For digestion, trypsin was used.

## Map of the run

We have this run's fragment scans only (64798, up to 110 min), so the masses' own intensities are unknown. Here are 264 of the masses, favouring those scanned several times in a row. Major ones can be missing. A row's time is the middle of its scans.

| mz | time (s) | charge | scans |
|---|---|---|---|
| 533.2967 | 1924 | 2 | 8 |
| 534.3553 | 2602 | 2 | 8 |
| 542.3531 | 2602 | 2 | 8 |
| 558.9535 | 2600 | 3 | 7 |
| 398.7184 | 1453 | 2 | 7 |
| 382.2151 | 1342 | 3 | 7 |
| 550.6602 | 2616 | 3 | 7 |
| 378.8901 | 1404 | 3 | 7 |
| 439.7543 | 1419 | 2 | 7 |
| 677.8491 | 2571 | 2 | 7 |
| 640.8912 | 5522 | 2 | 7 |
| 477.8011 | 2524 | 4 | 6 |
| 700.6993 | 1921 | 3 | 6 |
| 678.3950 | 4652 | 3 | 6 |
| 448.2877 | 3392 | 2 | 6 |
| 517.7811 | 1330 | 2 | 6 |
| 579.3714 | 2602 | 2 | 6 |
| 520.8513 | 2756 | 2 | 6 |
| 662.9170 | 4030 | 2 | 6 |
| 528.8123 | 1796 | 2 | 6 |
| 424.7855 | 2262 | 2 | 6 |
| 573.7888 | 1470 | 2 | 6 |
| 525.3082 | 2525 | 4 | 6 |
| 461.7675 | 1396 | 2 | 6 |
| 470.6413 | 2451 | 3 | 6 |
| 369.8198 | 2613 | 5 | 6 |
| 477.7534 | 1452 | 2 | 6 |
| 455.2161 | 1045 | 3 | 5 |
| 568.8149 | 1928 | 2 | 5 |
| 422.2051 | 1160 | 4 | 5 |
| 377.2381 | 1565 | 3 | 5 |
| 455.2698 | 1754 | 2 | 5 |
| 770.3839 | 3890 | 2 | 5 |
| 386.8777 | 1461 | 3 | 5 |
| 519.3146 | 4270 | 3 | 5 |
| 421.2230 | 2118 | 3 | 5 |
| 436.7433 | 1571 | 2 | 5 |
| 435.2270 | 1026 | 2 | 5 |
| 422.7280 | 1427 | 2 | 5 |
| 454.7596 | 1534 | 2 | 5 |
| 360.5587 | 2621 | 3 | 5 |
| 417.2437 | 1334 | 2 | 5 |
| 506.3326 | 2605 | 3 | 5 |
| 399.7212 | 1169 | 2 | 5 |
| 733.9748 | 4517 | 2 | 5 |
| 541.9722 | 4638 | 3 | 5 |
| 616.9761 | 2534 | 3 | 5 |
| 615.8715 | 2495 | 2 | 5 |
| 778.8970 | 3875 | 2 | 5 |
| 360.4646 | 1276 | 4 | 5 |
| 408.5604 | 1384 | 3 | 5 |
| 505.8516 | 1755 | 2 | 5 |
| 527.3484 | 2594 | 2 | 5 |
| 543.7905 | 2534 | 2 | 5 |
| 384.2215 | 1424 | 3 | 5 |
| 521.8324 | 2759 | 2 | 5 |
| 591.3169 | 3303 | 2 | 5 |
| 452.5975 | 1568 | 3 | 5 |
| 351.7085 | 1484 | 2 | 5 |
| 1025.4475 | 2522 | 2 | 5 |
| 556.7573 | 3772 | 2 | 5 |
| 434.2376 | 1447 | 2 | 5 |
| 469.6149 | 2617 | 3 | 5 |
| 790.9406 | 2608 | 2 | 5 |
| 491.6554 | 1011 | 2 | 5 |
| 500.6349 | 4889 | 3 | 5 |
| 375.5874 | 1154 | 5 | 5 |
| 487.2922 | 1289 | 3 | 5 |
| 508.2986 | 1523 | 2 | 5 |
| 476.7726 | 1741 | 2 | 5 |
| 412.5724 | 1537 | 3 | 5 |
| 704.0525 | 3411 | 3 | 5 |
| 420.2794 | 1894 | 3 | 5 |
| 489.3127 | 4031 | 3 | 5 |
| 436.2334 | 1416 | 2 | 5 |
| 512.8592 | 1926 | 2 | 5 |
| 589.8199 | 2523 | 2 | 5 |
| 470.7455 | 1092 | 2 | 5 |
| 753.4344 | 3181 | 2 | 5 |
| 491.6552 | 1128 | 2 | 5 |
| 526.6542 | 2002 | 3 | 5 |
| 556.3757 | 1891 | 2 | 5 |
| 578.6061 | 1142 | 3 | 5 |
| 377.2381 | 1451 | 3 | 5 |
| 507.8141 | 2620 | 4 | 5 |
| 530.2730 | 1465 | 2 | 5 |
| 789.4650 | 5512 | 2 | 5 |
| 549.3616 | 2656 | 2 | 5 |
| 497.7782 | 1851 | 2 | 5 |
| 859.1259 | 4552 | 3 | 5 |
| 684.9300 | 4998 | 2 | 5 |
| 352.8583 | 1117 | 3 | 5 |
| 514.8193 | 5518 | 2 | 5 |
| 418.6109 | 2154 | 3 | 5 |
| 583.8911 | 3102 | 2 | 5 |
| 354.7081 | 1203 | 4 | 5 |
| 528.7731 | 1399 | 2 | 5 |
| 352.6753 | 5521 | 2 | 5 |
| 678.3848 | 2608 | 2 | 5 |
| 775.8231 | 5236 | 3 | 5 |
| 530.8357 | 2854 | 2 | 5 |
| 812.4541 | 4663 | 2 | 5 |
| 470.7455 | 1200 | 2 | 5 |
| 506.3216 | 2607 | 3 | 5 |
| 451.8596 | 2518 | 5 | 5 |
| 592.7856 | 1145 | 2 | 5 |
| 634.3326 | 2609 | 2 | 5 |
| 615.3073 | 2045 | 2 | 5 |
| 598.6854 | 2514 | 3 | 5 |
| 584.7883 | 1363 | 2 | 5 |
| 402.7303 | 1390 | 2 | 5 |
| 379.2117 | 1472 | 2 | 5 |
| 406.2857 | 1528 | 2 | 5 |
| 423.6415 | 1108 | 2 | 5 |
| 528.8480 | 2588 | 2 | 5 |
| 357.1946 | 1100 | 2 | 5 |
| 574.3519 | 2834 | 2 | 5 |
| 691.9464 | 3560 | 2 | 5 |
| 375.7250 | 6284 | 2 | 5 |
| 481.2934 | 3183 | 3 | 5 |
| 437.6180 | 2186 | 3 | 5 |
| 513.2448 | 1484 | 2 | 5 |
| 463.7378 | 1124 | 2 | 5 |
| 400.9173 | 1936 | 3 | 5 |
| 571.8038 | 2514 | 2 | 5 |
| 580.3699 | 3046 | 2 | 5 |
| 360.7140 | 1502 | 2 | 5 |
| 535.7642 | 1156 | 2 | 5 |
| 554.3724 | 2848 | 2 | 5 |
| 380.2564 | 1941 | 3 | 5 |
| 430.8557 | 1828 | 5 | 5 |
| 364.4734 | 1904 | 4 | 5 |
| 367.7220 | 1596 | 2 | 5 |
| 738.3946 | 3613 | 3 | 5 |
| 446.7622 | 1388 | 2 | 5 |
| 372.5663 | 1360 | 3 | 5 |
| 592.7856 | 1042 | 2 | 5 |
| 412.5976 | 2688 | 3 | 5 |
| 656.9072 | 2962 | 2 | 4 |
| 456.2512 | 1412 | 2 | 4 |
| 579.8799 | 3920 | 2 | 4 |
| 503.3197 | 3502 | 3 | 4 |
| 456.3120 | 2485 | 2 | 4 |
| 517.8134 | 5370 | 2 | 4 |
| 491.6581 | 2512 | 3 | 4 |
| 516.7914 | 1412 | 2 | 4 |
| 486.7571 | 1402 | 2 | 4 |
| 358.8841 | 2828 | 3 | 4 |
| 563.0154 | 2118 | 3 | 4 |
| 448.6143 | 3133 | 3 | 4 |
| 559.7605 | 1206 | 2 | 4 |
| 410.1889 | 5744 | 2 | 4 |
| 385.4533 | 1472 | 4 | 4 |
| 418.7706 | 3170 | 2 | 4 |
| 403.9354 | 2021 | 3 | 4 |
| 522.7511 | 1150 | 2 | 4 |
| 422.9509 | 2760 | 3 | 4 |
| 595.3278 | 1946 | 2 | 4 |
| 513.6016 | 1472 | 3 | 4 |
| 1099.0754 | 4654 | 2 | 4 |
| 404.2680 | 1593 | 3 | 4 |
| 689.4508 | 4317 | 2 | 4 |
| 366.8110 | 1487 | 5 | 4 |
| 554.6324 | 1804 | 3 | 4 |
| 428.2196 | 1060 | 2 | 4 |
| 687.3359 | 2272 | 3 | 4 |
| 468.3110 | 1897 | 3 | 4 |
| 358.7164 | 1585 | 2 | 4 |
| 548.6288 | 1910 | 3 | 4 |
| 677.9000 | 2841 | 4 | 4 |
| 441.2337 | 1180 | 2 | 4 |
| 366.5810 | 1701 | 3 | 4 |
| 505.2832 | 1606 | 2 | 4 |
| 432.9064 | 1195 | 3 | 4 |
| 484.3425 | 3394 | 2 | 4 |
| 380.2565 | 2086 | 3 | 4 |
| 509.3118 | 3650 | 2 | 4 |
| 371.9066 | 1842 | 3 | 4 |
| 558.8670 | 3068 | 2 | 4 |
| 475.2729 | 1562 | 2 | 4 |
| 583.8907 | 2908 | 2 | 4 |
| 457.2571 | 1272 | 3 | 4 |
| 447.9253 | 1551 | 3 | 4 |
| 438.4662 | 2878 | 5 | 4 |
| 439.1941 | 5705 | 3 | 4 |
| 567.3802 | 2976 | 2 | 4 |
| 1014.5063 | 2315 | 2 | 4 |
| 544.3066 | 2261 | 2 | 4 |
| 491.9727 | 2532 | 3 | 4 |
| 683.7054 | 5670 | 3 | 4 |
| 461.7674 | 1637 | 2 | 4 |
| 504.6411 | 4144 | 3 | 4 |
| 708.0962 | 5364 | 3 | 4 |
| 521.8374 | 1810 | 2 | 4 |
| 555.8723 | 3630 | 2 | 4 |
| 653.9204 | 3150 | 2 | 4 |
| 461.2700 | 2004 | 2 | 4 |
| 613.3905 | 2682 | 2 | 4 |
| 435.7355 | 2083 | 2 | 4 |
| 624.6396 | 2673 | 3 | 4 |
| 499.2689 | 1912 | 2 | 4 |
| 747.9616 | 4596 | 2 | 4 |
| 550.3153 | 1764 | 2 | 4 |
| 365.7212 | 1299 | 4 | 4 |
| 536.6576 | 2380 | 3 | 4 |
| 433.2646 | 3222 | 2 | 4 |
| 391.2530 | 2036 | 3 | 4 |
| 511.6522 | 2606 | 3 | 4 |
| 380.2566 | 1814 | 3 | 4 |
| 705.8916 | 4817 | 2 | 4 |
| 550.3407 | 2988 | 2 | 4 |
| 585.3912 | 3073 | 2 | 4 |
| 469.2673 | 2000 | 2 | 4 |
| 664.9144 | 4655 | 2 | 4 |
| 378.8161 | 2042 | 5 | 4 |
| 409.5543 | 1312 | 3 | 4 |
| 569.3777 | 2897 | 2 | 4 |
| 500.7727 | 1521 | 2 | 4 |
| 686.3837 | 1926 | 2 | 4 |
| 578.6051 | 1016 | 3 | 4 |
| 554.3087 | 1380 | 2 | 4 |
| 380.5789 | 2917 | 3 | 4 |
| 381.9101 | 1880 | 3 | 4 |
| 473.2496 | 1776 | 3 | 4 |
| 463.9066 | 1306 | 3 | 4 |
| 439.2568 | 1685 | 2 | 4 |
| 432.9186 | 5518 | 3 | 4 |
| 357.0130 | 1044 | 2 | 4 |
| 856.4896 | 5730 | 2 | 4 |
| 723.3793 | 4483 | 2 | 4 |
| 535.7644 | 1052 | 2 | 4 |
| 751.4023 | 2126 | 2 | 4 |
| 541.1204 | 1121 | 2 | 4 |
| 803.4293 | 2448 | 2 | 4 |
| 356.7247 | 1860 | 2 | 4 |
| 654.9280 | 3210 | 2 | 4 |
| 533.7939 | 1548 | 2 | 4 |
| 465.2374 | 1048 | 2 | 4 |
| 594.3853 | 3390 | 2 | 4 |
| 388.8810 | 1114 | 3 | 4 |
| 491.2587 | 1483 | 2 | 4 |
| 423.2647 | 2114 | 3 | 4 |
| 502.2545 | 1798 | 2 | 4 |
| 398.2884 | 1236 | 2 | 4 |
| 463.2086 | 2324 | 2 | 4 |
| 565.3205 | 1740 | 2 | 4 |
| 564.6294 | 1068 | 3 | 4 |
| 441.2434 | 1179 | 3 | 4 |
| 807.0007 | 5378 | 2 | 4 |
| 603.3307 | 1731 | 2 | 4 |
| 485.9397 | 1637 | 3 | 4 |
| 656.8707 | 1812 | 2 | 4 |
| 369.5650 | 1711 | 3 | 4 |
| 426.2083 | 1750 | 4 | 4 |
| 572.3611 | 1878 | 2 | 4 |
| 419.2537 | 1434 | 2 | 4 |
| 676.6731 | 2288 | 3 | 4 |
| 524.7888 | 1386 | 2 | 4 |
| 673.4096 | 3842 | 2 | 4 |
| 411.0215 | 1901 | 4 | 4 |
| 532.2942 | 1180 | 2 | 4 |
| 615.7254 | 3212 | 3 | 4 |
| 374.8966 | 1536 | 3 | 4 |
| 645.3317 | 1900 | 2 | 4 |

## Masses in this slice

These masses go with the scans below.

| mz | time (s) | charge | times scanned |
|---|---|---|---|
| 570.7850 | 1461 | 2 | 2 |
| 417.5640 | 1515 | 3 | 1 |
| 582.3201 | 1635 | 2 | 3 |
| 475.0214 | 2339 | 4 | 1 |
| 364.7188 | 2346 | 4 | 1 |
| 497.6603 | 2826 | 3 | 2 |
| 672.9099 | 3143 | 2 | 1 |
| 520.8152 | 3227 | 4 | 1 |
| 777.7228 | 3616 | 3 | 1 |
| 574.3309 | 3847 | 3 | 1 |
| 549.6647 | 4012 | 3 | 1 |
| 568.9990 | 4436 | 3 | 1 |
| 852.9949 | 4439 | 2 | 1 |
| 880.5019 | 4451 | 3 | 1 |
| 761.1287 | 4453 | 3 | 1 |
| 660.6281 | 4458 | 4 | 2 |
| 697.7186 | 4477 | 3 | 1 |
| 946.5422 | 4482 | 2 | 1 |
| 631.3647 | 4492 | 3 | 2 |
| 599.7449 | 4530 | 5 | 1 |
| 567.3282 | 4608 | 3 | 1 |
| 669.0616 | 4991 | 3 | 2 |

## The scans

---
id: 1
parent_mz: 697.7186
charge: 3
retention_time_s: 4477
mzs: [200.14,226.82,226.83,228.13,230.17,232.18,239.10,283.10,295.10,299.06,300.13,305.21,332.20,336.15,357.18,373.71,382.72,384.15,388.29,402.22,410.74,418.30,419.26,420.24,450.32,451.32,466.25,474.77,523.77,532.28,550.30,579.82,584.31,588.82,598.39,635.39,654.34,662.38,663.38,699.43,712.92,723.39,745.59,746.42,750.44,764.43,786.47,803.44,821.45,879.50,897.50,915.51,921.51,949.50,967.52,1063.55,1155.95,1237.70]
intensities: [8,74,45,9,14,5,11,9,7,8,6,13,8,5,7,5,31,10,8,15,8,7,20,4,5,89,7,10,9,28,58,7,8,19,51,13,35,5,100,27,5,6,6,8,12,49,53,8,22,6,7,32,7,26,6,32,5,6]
Putative peptide: [TMTpro]-NMLTGQNLESTFK[TMTpro]
P(correct): 0.99
Explained peaks: 200.14: int(NL-CO), 228.13: int(NL), 300.13: int(GQN), 305.21: tag ion, 357.18: int(NLE), 419.26: b1, 451.32: y1, 550.30: b2, 598.39: y2, 635.39: a3, 663.38: b3, 699.43: y3, 746.42: b4-H2O, 764.43: b4, 786.47: y4, 803.44: b5-H2O, 821.45: b5, 897.50: y5-H2O, 915.51: y5, 921.51: a6, 949.50: b6, 1063.55: b7

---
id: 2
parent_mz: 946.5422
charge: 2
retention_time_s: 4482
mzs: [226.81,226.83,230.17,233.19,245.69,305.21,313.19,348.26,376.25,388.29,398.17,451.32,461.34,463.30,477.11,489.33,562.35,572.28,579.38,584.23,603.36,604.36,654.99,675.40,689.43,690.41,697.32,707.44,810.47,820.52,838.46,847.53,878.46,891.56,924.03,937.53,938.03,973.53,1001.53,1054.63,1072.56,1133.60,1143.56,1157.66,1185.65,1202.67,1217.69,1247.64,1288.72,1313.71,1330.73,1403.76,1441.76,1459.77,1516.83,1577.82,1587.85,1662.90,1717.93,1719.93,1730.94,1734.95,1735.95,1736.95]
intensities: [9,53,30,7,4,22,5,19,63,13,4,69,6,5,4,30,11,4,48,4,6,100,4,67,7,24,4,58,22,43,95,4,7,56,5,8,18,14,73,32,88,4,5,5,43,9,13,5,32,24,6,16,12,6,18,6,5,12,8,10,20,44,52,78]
Putative peptide: [TMTpro]-ALDAYYALQQK[TMTpro]
P(correct): 0.99
Explained peaks: 305.21: tag ion, 313.19: int(ALQ), 348.26: a1, 376.25: b1, 398.17: int(AYY), 451.32: y1, 461.34: a2, 489.33: b2, 562.35: y2-NH3, 579.38: y2, 604.36: b3, 675.40: b4, 689.43: y3-H2O, 690.41: y3-NH3, 707.44: y3, 810.47: a5, 820.52: y4, 838.46: b5, 891.56: y5, 937.53: prec-H2O++, 938.03: prec-NH3++, 973.53: a6, 1001.53: b6, 1054.63: y6, 1072.56: b7, 1157.66: a8, 1185.65: b8, 1217.69: y7, 1288.72: y8, 1313.71: b9, 1403.76: y9, 1441.76: b10, 1516.83: y10

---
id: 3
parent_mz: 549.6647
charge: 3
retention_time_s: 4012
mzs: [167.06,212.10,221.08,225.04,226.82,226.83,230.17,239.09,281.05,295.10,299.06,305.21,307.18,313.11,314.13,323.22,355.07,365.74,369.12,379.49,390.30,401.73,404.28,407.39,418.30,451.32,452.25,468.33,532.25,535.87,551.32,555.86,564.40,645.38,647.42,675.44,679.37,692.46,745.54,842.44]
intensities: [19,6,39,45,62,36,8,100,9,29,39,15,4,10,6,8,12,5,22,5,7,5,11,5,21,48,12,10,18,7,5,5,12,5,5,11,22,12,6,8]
Putative peptide: [TMTpro]-M[Oxidation]VQYLQIK[TMTpro]
P(correct): 0.99
Explained peaks: 305.21: tag ion, 451.32: y1, 452.25: b1, 551.32: b2, 564.40: y2, 675.44: y3-NH3, 679.37: b3, 692.46: y3, 842.44: b4

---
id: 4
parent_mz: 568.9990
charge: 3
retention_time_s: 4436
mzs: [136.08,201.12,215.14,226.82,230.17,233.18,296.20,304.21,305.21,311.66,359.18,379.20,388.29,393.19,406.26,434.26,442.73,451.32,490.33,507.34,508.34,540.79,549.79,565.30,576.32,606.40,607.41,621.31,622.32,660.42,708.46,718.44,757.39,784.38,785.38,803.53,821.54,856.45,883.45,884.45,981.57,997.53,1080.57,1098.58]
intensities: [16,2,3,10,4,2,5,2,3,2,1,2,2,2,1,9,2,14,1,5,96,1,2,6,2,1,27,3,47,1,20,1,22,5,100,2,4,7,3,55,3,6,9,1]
Putative peptide: [TMTpro]-EMGYVLTVGK[TMTpro]
P(correct): 0.99
Explained peaks: 136.08: immonium Y, 201.12: int(TV), 215.14: int(LT), 304.21: y3++, 305.21: tag ion, 406.26: a1, 434.26: b1, 451.32: y1, 490.33: y2-H2O, 508.34: y2, 565.30: b2, 607.41: y3, 622.32: b3, 708.46: y4, 757.39: a4, 785.38: b4, 803.53: y5-H2O, 821.54: y5, 856.45: a5, 884.45: b5, 997.53: b6, 1080.57: b7-H2O, 1098.58: b7

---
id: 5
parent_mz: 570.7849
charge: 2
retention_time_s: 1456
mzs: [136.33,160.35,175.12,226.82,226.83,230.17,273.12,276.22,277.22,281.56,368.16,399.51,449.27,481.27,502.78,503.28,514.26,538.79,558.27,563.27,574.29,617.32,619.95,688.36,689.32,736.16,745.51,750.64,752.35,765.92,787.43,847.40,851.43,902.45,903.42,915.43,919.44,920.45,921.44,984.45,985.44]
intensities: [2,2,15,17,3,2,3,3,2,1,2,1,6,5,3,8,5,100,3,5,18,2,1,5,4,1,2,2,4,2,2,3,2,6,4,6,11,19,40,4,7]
Putative peptide: [TMTpro]-M[Oxidation]DNAVDR
P(correct): 0.90
Explained peaks: 175.12: y1, 273.12: y2-NH3, 503.28: b2-CH4SO, 538.79: prec-CH4SO++, 574.29: y5, 617.32: b3-CH4SO, 688.36: b4-CH4SO, 689.32: y6, 752.35: b4, 787.43: b5-CH4SO, 851.43: b5, 902.45: b6-CH4SO

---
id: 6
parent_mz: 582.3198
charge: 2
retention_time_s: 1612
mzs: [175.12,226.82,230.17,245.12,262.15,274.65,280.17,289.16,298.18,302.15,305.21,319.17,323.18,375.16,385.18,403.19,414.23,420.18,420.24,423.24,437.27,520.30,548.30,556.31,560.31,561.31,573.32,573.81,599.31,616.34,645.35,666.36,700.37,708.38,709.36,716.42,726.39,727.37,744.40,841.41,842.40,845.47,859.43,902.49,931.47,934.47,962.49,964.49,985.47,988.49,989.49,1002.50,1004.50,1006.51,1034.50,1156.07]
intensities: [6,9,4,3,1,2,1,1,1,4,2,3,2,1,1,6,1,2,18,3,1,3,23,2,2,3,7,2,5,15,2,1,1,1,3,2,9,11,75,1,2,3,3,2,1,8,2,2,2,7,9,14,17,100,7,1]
Putative peptide: [TMTpro]-DQPVTGSR
P(correct): 0.99
Explained peaks: 175.12: y1, 245.12: y2-NH3, 262.15: y2, 280.17: int(PVT-H2O), 298.18: int(PVT), 302.15: y3-NH3, 305.21: tag ion, 319.17: y3, 403.19: y4-NH3, 420.24: b1, 520.30: a2, 548.30: b2, 573.32: prec-H2O++, 573.81: prec-NH3++, 599.31: y6-NH3, 616.34: y6, 645.35: b3, 726.39: y7-H2O, 727.37: y7-NH3, 744.40: y7, 845.47: b5, 902.49: b6

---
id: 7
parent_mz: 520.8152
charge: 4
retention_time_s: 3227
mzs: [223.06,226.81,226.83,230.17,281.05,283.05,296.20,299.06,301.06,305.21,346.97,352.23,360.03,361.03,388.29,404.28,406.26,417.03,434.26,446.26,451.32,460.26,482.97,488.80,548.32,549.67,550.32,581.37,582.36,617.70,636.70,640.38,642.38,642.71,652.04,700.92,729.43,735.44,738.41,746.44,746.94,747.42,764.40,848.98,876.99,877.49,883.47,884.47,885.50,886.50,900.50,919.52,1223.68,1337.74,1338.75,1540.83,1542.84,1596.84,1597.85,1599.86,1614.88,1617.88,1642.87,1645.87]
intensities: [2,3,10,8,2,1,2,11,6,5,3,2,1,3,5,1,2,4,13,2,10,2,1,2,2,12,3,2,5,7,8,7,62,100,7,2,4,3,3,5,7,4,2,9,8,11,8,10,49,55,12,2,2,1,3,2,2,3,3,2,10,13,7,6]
Putative peptide: [TMTpro]-ELRSEK[TMTpro]FMK[TMTpro]
P(correct): 0.90
Explained peaks: 305.21: tag ion, 352.23: b3++, 406.26: a1, 434.26: b1, 451.32: y1, 460.26: b5++, 549.67: y8+++, 581.37: y4++, 582.36: y2, 729.43: y3, 919.52: b5

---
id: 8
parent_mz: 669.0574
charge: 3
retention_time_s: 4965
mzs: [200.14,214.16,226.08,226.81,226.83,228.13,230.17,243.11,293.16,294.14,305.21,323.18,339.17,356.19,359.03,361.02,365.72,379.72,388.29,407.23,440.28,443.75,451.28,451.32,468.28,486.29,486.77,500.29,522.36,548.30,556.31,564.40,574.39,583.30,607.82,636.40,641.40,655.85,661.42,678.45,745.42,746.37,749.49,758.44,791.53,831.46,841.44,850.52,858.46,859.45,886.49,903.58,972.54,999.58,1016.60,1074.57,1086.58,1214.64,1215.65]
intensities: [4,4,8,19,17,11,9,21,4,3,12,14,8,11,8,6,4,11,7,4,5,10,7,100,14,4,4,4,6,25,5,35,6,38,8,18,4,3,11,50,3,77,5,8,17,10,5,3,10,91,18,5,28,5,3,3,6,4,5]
Putative peptide: [TMTpro]-YN[Deamidated]YLINQLNIK[TMTpro]
P(correct): 0.99
Explained peaks: 200.14: int(IN-CO), 228.13: int(IN), 243.11: int(NQ), 305.21: tag ion, 356.19: int(INQ), 440.28: a1, 451.32: y1, 468.28: b1, 564.40: y2, 583.30: b2, 661.42: y3-NH3, 678.45: y3, 746.37: b3, 791.53: y4, 831.46: a4, 841.44: b4-H2O, 859.45: b4, 972.54: b5, 1016.60: y6-NH3, 1086.58: b6, 1214.64: b7

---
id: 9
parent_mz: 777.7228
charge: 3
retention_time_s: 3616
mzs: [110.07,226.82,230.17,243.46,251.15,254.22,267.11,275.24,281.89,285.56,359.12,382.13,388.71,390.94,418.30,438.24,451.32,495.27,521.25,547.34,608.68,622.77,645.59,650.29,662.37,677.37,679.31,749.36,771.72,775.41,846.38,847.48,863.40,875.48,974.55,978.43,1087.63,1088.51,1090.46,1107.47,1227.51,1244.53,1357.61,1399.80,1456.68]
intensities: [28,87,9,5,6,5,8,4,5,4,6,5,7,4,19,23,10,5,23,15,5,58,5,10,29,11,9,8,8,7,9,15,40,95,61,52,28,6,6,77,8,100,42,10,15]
Putative peptide: [TMTpro]-IEDNVVIHEN[Deamidated]NVENMTR
P(correct): 0.98
Explained peaks: 110.07: immonium H, 251.15: int(IH), 267.11: int(HE), 359.12: int(EDN), 382.13: int(HEN[Deamidated]), 418.30: b1, 521.25: y4, 547.34: b2, 622.77: y10++, 650.29: y5, 662.37: b3, 677.37: b9++, 679.31: y11++, 749.36: y6, 771.72: prec-H2O+++, 846.38: y7-NH3, 847.48: a5, 863.40: y7, 875.48: b5, 974.55: b6, 978.43: y8, 1087.63: b7, 1107.47: y9, 1227.51: y10-NH3, 1244.53: y10, 1357.61: y11, 1456.68: y12

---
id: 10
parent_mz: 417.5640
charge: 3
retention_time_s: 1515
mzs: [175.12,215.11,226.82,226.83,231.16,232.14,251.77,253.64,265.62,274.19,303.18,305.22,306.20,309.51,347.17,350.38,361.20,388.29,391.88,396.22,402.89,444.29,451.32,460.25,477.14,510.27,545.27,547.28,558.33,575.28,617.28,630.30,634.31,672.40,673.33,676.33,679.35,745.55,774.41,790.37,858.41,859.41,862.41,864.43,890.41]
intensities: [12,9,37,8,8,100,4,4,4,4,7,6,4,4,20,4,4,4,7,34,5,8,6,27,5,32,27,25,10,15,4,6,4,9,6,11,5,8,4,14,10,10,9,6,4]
Putative peptide: [TMTpro]-RNTDLDGR
P(correct): 0.99
Explained peaks: 175.12: y1, 215.11: y2-NH3, 231.16: b1++, 232.14: y2, 305.22: tag ion, 347.17: y3, 396.22: b4++, 460.25: y4, 510.27: b6++, 558.33: b2-NH3, 575.28: y5, 676.33: y6, 774.41: b4-NH3, 790.37: y7

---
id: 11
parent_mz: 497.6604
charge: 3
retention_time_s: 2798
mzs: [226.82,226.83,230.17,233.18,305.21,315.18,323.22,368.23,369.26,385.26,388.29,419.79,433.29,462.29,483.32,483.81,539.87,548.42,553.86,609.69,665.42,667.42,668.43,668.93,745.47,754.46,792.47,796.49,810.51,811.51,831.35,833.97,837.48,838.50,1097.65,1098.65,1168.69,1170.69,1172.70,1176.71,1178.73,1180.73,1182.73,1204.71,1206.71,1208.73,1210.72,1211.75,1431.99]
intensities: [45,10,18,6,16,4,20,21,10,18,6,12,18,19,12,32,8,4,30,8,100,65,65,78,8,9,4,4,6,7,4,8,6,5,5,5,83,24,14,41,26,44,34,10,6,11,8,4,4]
Putative peptide: [TMTpro]-K[TMTpro]QQLPIR
P(correct): 0.30
Explained peaks: 305.21: tag ion, 368.23: y3-NH3, 369.26: b1++, 385.26: y3, 433.29: b2++, 553.86: b4++, 754.46: y6

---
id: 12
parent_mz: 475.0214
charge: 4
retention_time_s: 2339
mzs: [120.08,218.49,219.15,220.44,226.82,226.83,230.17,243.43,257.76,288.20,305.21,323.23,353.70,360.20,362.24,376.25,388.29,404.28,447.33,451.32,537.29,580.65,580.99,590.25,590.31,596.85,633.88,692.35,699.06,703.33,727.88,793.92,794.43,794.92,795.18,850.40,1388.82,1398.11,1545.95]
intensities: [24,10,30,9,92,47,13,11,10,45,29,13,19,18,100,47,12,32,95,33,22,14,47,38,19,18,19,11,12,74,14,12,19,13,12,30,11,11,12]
Putative peptide: no peptide assigned

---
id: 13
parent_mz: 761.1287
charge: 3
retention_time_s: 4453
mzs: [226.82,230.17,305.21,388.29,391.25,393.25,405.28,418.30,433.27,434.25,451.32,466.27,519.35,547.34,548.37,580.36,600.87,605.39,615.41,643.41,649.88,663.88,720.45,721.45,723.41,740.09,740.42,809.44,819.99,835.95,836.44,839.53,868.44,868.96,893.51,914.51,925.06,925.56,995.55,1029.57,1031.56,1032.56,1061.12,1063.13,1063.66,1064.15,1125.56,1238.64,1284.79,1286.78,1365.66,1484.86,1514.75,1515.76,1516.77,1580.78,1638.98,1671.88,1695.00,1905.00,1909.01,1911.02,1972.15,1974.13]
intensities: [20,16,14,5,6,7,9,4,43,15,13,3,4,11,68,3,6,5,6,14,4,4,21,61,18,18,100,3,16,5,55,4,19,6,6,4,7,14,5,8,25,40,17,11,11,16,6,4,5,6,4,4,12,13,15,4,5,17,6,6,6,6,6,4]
Putative peptide: [TMTpro]-QPLPVLEGMK[TMTpro]EK[TMTpro]
P(correct): 0.99
Explained peaks: 305.21: tag ion, 405.28: a1, 433.27: b1, 451.32: y1, 580.36: y2, 600.87: y5++, 615.41: a3, 643.41: b3, 819.99: y9++, 839.53: b5, 925.06: y11++, 925.56: y11++ iso1, 1063.66: b7-H2O, 1638.98: y9

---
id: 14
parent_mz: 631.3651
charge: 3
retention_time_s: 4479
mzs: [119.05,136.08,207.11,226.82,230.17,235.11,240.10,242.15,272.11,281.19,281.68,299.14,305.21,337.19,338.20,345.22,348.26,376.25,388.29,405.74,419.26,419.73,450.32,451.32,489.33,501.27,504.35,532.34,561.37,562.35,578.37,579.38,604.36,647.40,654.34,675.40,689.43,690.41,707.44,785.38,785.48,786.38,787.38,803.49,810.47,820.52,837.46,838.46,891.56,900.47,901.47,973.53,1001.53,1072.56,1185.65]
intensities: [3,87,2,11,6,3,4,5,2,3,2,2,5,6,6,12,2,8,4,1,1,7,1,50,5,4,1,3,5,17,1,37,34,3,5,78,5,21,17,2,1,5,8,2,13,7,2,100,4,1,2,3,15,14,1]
Same neutral mass as scan 2, at another charge and at about the same time. The peaks in common include that scan's b6, b7, b8, y1, y2, y3, y4 and y5.
Putative peptide: [TMTpro]-ALDAYYALQQK[TMTpro]
P(correct): 0.99
Explained peaks: 136.08: immonium Y, 207.11: int(AY-CO), 235.11: int(AY), 242.15: int(LQ), 281.68: y2-NH3++, 305.21: tag ion, 348.26: a1, 376.25: b1, 451.32: y1, 489.33: b2, 561.37: y2-H2O, 562.35: y2-NH3, 579.38: y2, 604.36: b3, 647.40: a4, 675.40: b4, 689.43: y3-H2O, 690.41: y3-NH3, 707.44: y3, 803.49: y4-NH3, 810.47: a5, 820.52: y4, 838.46: b5, 891.56: y5, 973.53: a6, 1001.53: b6, 1072.56: b7, 1185.65: b8

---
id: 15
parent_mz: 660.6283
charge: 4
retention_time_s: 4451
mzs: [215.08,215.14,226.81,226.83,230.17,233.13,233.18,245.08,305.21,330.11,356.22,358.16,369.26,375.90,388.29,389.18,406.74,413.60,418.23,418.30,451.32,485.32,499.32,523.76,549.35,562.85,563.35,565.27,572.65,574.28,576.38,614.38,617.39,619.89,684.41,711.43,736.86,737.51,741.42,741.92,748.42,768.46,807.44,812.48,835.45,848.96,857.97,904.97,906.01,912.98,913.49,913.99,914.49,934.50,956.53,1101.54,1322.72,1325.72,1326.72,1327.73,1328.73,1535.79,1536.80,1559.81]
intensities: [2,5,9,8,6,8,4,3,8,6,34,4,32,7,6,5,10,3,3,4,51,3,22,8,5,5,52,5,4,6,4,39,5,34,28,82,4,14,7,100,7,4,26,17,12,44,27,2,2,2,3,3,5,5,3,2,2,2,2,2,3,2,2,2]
Putative peptide: [TMTpro]-K[TMTpro]PYQLEDMTITPYK[TMTpro]
P(correct): 0.99
Explained peaks: 215.14: int(TI), 245.08: int(ED), 305.21: tag ion, 356.22: y3++, 358.16: int(LED), 369.26: b1++, 389.18: int(PYQ), 406.74: y4++, 451.32: y1, 499.32: b3++, 563.35: b4++, 614.38: y2, 619.89: b5++, 684.41: b6++, 711.43: y3, 737.51: b1, 741.92: b7++, 807.44: b8++, 812.48: y4, 848.96: b9-H2O++, 857.97: b9++

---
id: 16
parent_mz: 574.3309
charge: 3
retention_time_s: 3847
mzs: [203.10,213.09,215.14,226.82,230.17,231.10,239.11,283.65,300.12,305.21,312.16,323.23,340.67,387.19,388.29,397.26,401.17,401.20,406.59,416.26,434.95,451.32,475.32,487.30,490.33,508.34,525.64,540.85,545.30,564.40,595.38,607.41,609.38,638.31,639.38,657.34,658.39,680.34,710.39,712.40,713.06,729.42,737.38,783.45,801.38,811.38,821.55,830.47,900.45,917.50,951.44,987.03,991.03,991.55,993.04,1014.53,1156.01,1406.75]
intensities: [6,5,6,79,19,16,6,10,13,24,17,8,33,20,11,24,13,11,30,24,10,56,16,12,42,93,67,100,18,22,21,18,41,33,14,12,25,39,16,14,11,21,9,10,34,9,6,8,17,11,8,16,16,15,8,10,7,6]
Against scan 4, this peptide measures about 16.00 Da heavier. Recurring here: that scan's y1, y2, y3 and y5. Moved by the same mass: scan 4's b3 to 638.31, b4 to 801.38, b5 to 900.45.
Putative peptide: [TMTpro]-EM[Oxidation]GYVLTVGK[TMTpro]
P(correct): 0.99
Explained peaks: 305.21: tag ion, 451.32: y1, 508.34: y2, 607.41: y3, 638.31: b3, 737.38: b4-CH4SO, 801.38: b4, 821.55: y5, 900.45: b5

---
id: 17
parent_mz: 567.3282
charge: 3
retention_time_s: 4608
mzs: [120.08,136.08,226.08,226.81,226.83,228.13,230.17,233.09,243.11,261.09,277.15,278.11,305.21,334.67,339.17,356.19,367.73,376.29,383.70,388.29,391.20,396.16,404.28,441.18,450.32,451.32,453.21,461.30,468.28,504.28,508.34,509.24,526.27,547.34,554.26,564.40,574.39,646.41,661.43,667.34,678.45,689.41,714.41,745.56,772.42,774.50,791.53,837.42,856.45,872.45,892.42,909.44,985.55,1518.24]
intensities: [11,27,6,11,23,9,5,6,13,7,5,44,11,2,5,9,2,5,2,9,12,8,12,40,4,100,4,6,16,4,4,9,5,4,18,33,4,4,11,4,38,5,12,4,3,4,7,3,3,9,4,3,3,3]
Compared with scan 8, the neutral mass is about 305.19 Da lighter. Recurring here: that scan's y1, y2, y3 and y4. Moved by the same mass: scan 8's b2 to 278.11, b3 to 441.18, b4 to 554.26, b5 to 667.34, b7 to 909.44.
Putative peptide: YNYLINQLNIK[TMTpro]
P(correct): 0.99
Explained peaks: 136.08: immonium Y, 228.13: int(IN), 243.11: int(NQ), 261.09: b2-NH3, 277.15: int(YL), 278.11: b2, 305.21: tag ion, 356.19: int(INQ), 391.20: int(NYL), 441.18: b3, 451.32: y1, 504.28: int(NYLI), 526.27: a4, 554.26: b4, 564.40: y2, 667.34: b5, 678.45: y3, 774.50: y4-NH3, 791.53: y4, 892.42: b7-NH3, 909.44: b7

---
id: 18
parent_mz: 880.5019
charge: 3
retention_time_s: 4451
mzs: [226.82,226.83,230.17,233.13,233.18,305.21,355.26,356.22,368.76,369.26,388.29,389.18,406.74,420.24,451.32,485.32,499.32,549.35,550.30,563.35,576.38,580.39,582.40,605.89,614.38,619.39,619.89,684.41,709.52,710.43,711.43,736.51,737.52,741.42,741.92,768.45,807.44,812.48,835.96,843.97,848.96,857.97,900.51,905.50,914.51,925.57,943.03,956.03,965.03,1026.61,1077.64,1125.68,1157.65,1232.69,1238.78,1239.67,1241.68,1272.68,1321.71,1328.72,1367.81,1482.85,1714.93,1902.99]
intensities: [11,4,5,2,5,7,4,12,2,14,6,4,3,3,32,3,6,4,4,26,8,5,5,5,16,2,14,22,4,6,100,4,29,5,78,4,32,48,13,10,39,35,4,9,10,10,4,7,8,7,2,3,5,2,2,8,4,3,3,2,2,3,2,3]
Same neutral mass as scan 15, in a different charge state and at about the same time. Shared peaks include scan 15's b8++, b9++, y1, y2, y3, y3++, y4 and y4++.
Putative peptide: [TMTpro]-K[TMTpro]PYQLEDMTITPYK[TMTpro]
P(correct): 0.99
Explained peaks: 305.21: tag ion, 356.22: y3++, 369.26: b1++, 389.18: int(PYQ), 406.74: y4++, 451.32: y1, 499.32: b3++, 563.35: b4++, 614.38: y2, 619.89: b5++, 684.41: b6++, 709.52: a1, 711.43: y3, 737.52: b1, 741.92: b7++, 807.44: b8++, 812.48: y4, 848.96: b9-H2O++, 857.97: b9++, 905.50: b10-H2O++, 914.51: b10++, 925.57: y5, 956.03: b11-H2O++, 965.03: b11++, 1026.61: y6, 1125.68: b4, 1157.65: y7, 1238.78: b5, 1272.68: y8, 1367.81: b6, 1482.85: b7, 1714.93: b9, 1902.99: y13

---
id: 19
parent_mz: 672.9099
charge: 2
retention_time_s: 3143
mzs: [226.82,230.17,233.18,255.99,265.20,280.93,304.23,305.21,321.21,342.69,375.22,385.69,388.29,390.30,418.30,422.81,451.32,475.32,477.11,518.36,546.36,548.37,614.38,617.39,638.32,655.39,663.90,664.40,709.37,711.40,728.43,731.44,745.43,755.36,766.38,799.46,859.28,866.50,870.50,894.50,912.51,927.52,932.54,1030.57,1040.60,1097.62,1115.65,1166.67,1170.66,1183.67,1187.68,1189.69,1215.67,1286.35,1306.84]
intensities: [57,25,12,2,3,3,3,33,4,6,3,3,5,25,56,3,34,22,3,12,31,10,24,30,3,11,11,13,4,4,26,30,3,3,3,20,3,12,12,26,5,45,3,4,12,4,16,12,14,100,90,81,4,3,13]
Putative peptide: [TMTpro]-LGAANYK[TMTpro]
P(correct): 0.99
Explained peaks: 305.21: tag ion, 390.30: a1, 418.30: b1, 451.32: y1, 475.32: b2, 518.36: a3, 546.36: b3, 614.38: y2, 617.39: b4, 663.90: prec-H2O++, 664.40: prec-NH3++, 711.40: y3-NH3, 728.43: y3, 731.44: b5, 799.46: y4, 866.50: a6, 870.50: y5, 894.50: b6, 927.52: y6

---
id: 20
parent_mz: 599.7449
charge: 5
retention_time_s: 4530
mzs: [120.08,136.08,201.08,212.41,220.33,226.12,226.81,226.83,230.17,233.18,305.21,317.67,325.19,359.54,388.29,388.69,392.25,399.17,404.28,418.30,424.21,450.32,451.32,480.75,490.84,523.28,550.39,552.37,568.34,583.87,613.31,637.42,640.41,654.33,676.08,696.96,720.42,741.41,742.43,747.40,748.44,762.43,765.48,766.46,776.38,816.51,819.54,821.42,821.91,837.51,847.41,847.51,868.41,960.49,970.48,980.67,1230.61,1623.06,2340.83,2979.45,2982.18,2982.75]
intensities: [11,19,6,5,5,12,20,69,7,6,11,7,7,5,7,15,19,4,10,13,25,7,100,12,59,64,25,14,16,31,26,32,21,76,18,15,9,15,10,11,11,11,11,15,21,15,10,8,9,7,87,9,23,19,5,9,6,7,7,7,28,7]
Putative peptide: [TMTpro]-SMMVDTPQVATHLLADPK[TMTpro]K[TMTpro]
P(correct): 0.99
Explained peaks: 305.21: tag ion, 325.19: int(PQV), 392.25: b1, 451.32: y1, 490.84: y3++, 523.28: b2, 583.87: y5++, 640.41: y6++, 654.33: b3, 676.08: y13+++, 696.96: y7++, 765.48: y8++, 868.41: b5, 980.67: y3

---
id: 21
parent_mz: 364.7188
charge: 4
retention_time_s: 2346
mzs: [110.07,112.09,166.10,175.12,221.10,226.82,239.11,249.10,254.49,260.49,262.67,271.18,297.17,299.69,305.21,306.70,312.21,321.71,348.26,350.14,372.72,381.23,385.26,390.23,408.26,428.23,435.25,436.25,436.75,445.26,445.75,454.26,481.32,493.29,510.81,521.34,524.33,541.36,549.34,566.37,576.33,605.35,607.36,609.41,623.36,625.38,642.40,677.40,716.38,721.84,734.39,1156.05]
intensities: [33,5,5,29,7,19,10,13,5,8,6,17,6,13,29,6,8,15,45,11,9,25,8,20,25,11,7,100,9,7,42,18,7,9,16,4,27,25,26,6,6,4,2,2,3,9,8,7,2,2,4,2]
Putative peptide: [TMTpro]-MLQHTPIRR
P(correct): 0.99
Explained peaks: 110.07: immonium H, 112.09: immonium R-NH3, 175.12: y1, 221.10: int(HT-H2O), 239.11: int(HT), 260.49: y6+++, 262.67: y4-NH3++, 271.18: y4++, 305.21: tag ion, 321.71: y5++, 381.23: y6-H2O++, 390.23: y6++, 408.26: a1, 436.25: b1, 445.26: y7-H2O++, 445.75: y7-NH3++, 454.26: y7++, 510.81: y8++, 521.34: a2, 524.33: y4-NH3, 541.36: y4, 549.34: b2, 625.38: y5-NH3, 642.40: y5, 677.40: b3

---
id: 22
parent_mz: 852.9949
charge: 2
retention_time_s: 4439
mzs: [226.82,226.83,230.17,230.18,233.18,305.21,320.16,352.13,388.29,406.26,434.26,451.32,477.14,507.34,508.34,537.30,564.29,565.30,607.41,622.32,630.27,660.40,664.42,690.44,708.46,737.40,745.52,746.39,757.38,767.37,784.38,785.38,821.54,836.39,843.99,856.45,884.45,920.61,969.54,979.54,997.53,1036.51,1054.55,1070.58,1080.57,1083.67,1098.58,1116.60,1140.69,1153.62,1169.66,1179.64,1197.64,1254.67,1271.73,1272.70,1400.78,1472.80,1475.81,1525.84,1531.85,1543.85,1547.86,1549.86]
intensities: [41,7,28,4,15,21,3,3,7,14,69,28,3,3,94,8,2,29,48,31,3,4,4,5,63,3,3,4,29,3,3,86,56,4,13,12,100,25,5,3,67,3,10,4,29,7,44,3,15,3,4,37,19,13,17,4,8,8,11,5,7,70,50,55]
The same neutral mass as scan 4, in a different charge state and at about the same time. The peaks in common include scan 4's b5, b6, b7, y1, y2, y3, y4 and y5.
Putative peptide: [TMTpro]-EMGYVLTVGK[TMTpro]
P(correct): 0.99
Explained peaks: 305.21: tag ion, 320.16: int(GYV), 352.13: int(MGY), 406.26: a1, 434.26: b1, 451.32: y1, 508.34: y2, 537.30: a2, 565.30: b2, 607.41: y3, 622.32: b3, 690.44: y4-H2O, 708.46: y4, 757.38: a4, 767.37: b4-H2O, 785.38: b4, 821.54: y5, 843.99: prec-H2O++, 856.45: a5, 884.45: b5, 920.61: y6, 969.54: a6, 997.53: b6, 1070.58: a7, 1080.57: b7-H2O, 1083.67: y7, 1098.58: b7, 1140.69: y8, 1169.66: a8, 1179.64: b8-H2O, 1197.64: b8, 1254.67: b9, 1271.73: y9

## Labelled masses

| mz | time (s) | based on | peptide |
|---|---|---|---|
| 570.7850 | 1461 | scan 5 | [TMTpro]-M[Oxidation]DNAVDR |
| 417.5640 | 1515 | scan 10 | [TMTpro]-RNTDLDGR |
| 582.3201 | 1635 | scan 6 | [TMTpro]-DQPVTGSR |
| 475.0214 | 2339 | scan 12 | unknown |
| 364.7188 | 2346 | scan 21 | [TMTpro]-MLQHTPIRR |
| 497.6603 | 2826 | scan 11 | [TMTpro]-K[TMTpro]QQLPIR (only a guess) |
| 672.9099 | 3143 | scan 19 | [TMTpro]-LGAANYK[TMTpro] |
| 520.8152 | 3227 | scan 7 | [TMTpro]-ELRSEK[TMTpro]FMK[TMTpro] |
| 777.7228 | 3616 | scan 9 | [TMTpro]-IEDNVVIHEN[Deamidated]NVENMTR |
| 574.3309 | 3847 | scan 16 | [TMTpro]-EM[Oxidation]GYVLTVGK[TMTpro] |
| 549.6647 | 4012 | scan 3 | [TMTpro]-M[Oxidation]VQYLQIK[TMTpro] |
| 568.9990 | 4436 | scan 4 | [TMTpro]-EMGYVLTVGK[TMTpro] |
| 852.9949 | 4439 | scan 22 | [TMTpro]-EMGYVLTVGK[TMTpro] |
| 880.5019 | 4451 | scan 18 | [TMTpro]-K[TMTpro]PYQLEDMTITPYK[TMTpro] |
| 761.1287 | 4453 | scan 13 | [TMTpro]-QPLPVLEGMK[TMTpro]EK[TMTpro] |
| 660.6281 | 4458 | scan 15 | [TMTpro]-K[TMTpro]PYQLEDMTITPYK[TMTpro] |
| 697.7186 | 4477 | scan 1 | [TMTpro]-NMLTGQNLESTFK[TMTpro] |
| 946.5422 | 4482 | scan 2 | [TMTpro]-ALDAYYALQQK[TMTpro] |
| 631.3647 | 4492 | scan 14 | [TMTpro]-ALDAYYALQQK[TMTpro] |
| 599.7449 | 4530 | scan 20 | [TMTpro]-SMMVDTPQVATHLLADPK[TMTpro]K[TMTpro] |
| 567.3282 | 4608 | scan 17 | YNYLINQLNIK[TMTpro] |
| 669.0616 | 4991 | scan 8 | [TMTpro]-YN[Deamidated]YLINQLNIK[TMTpro] |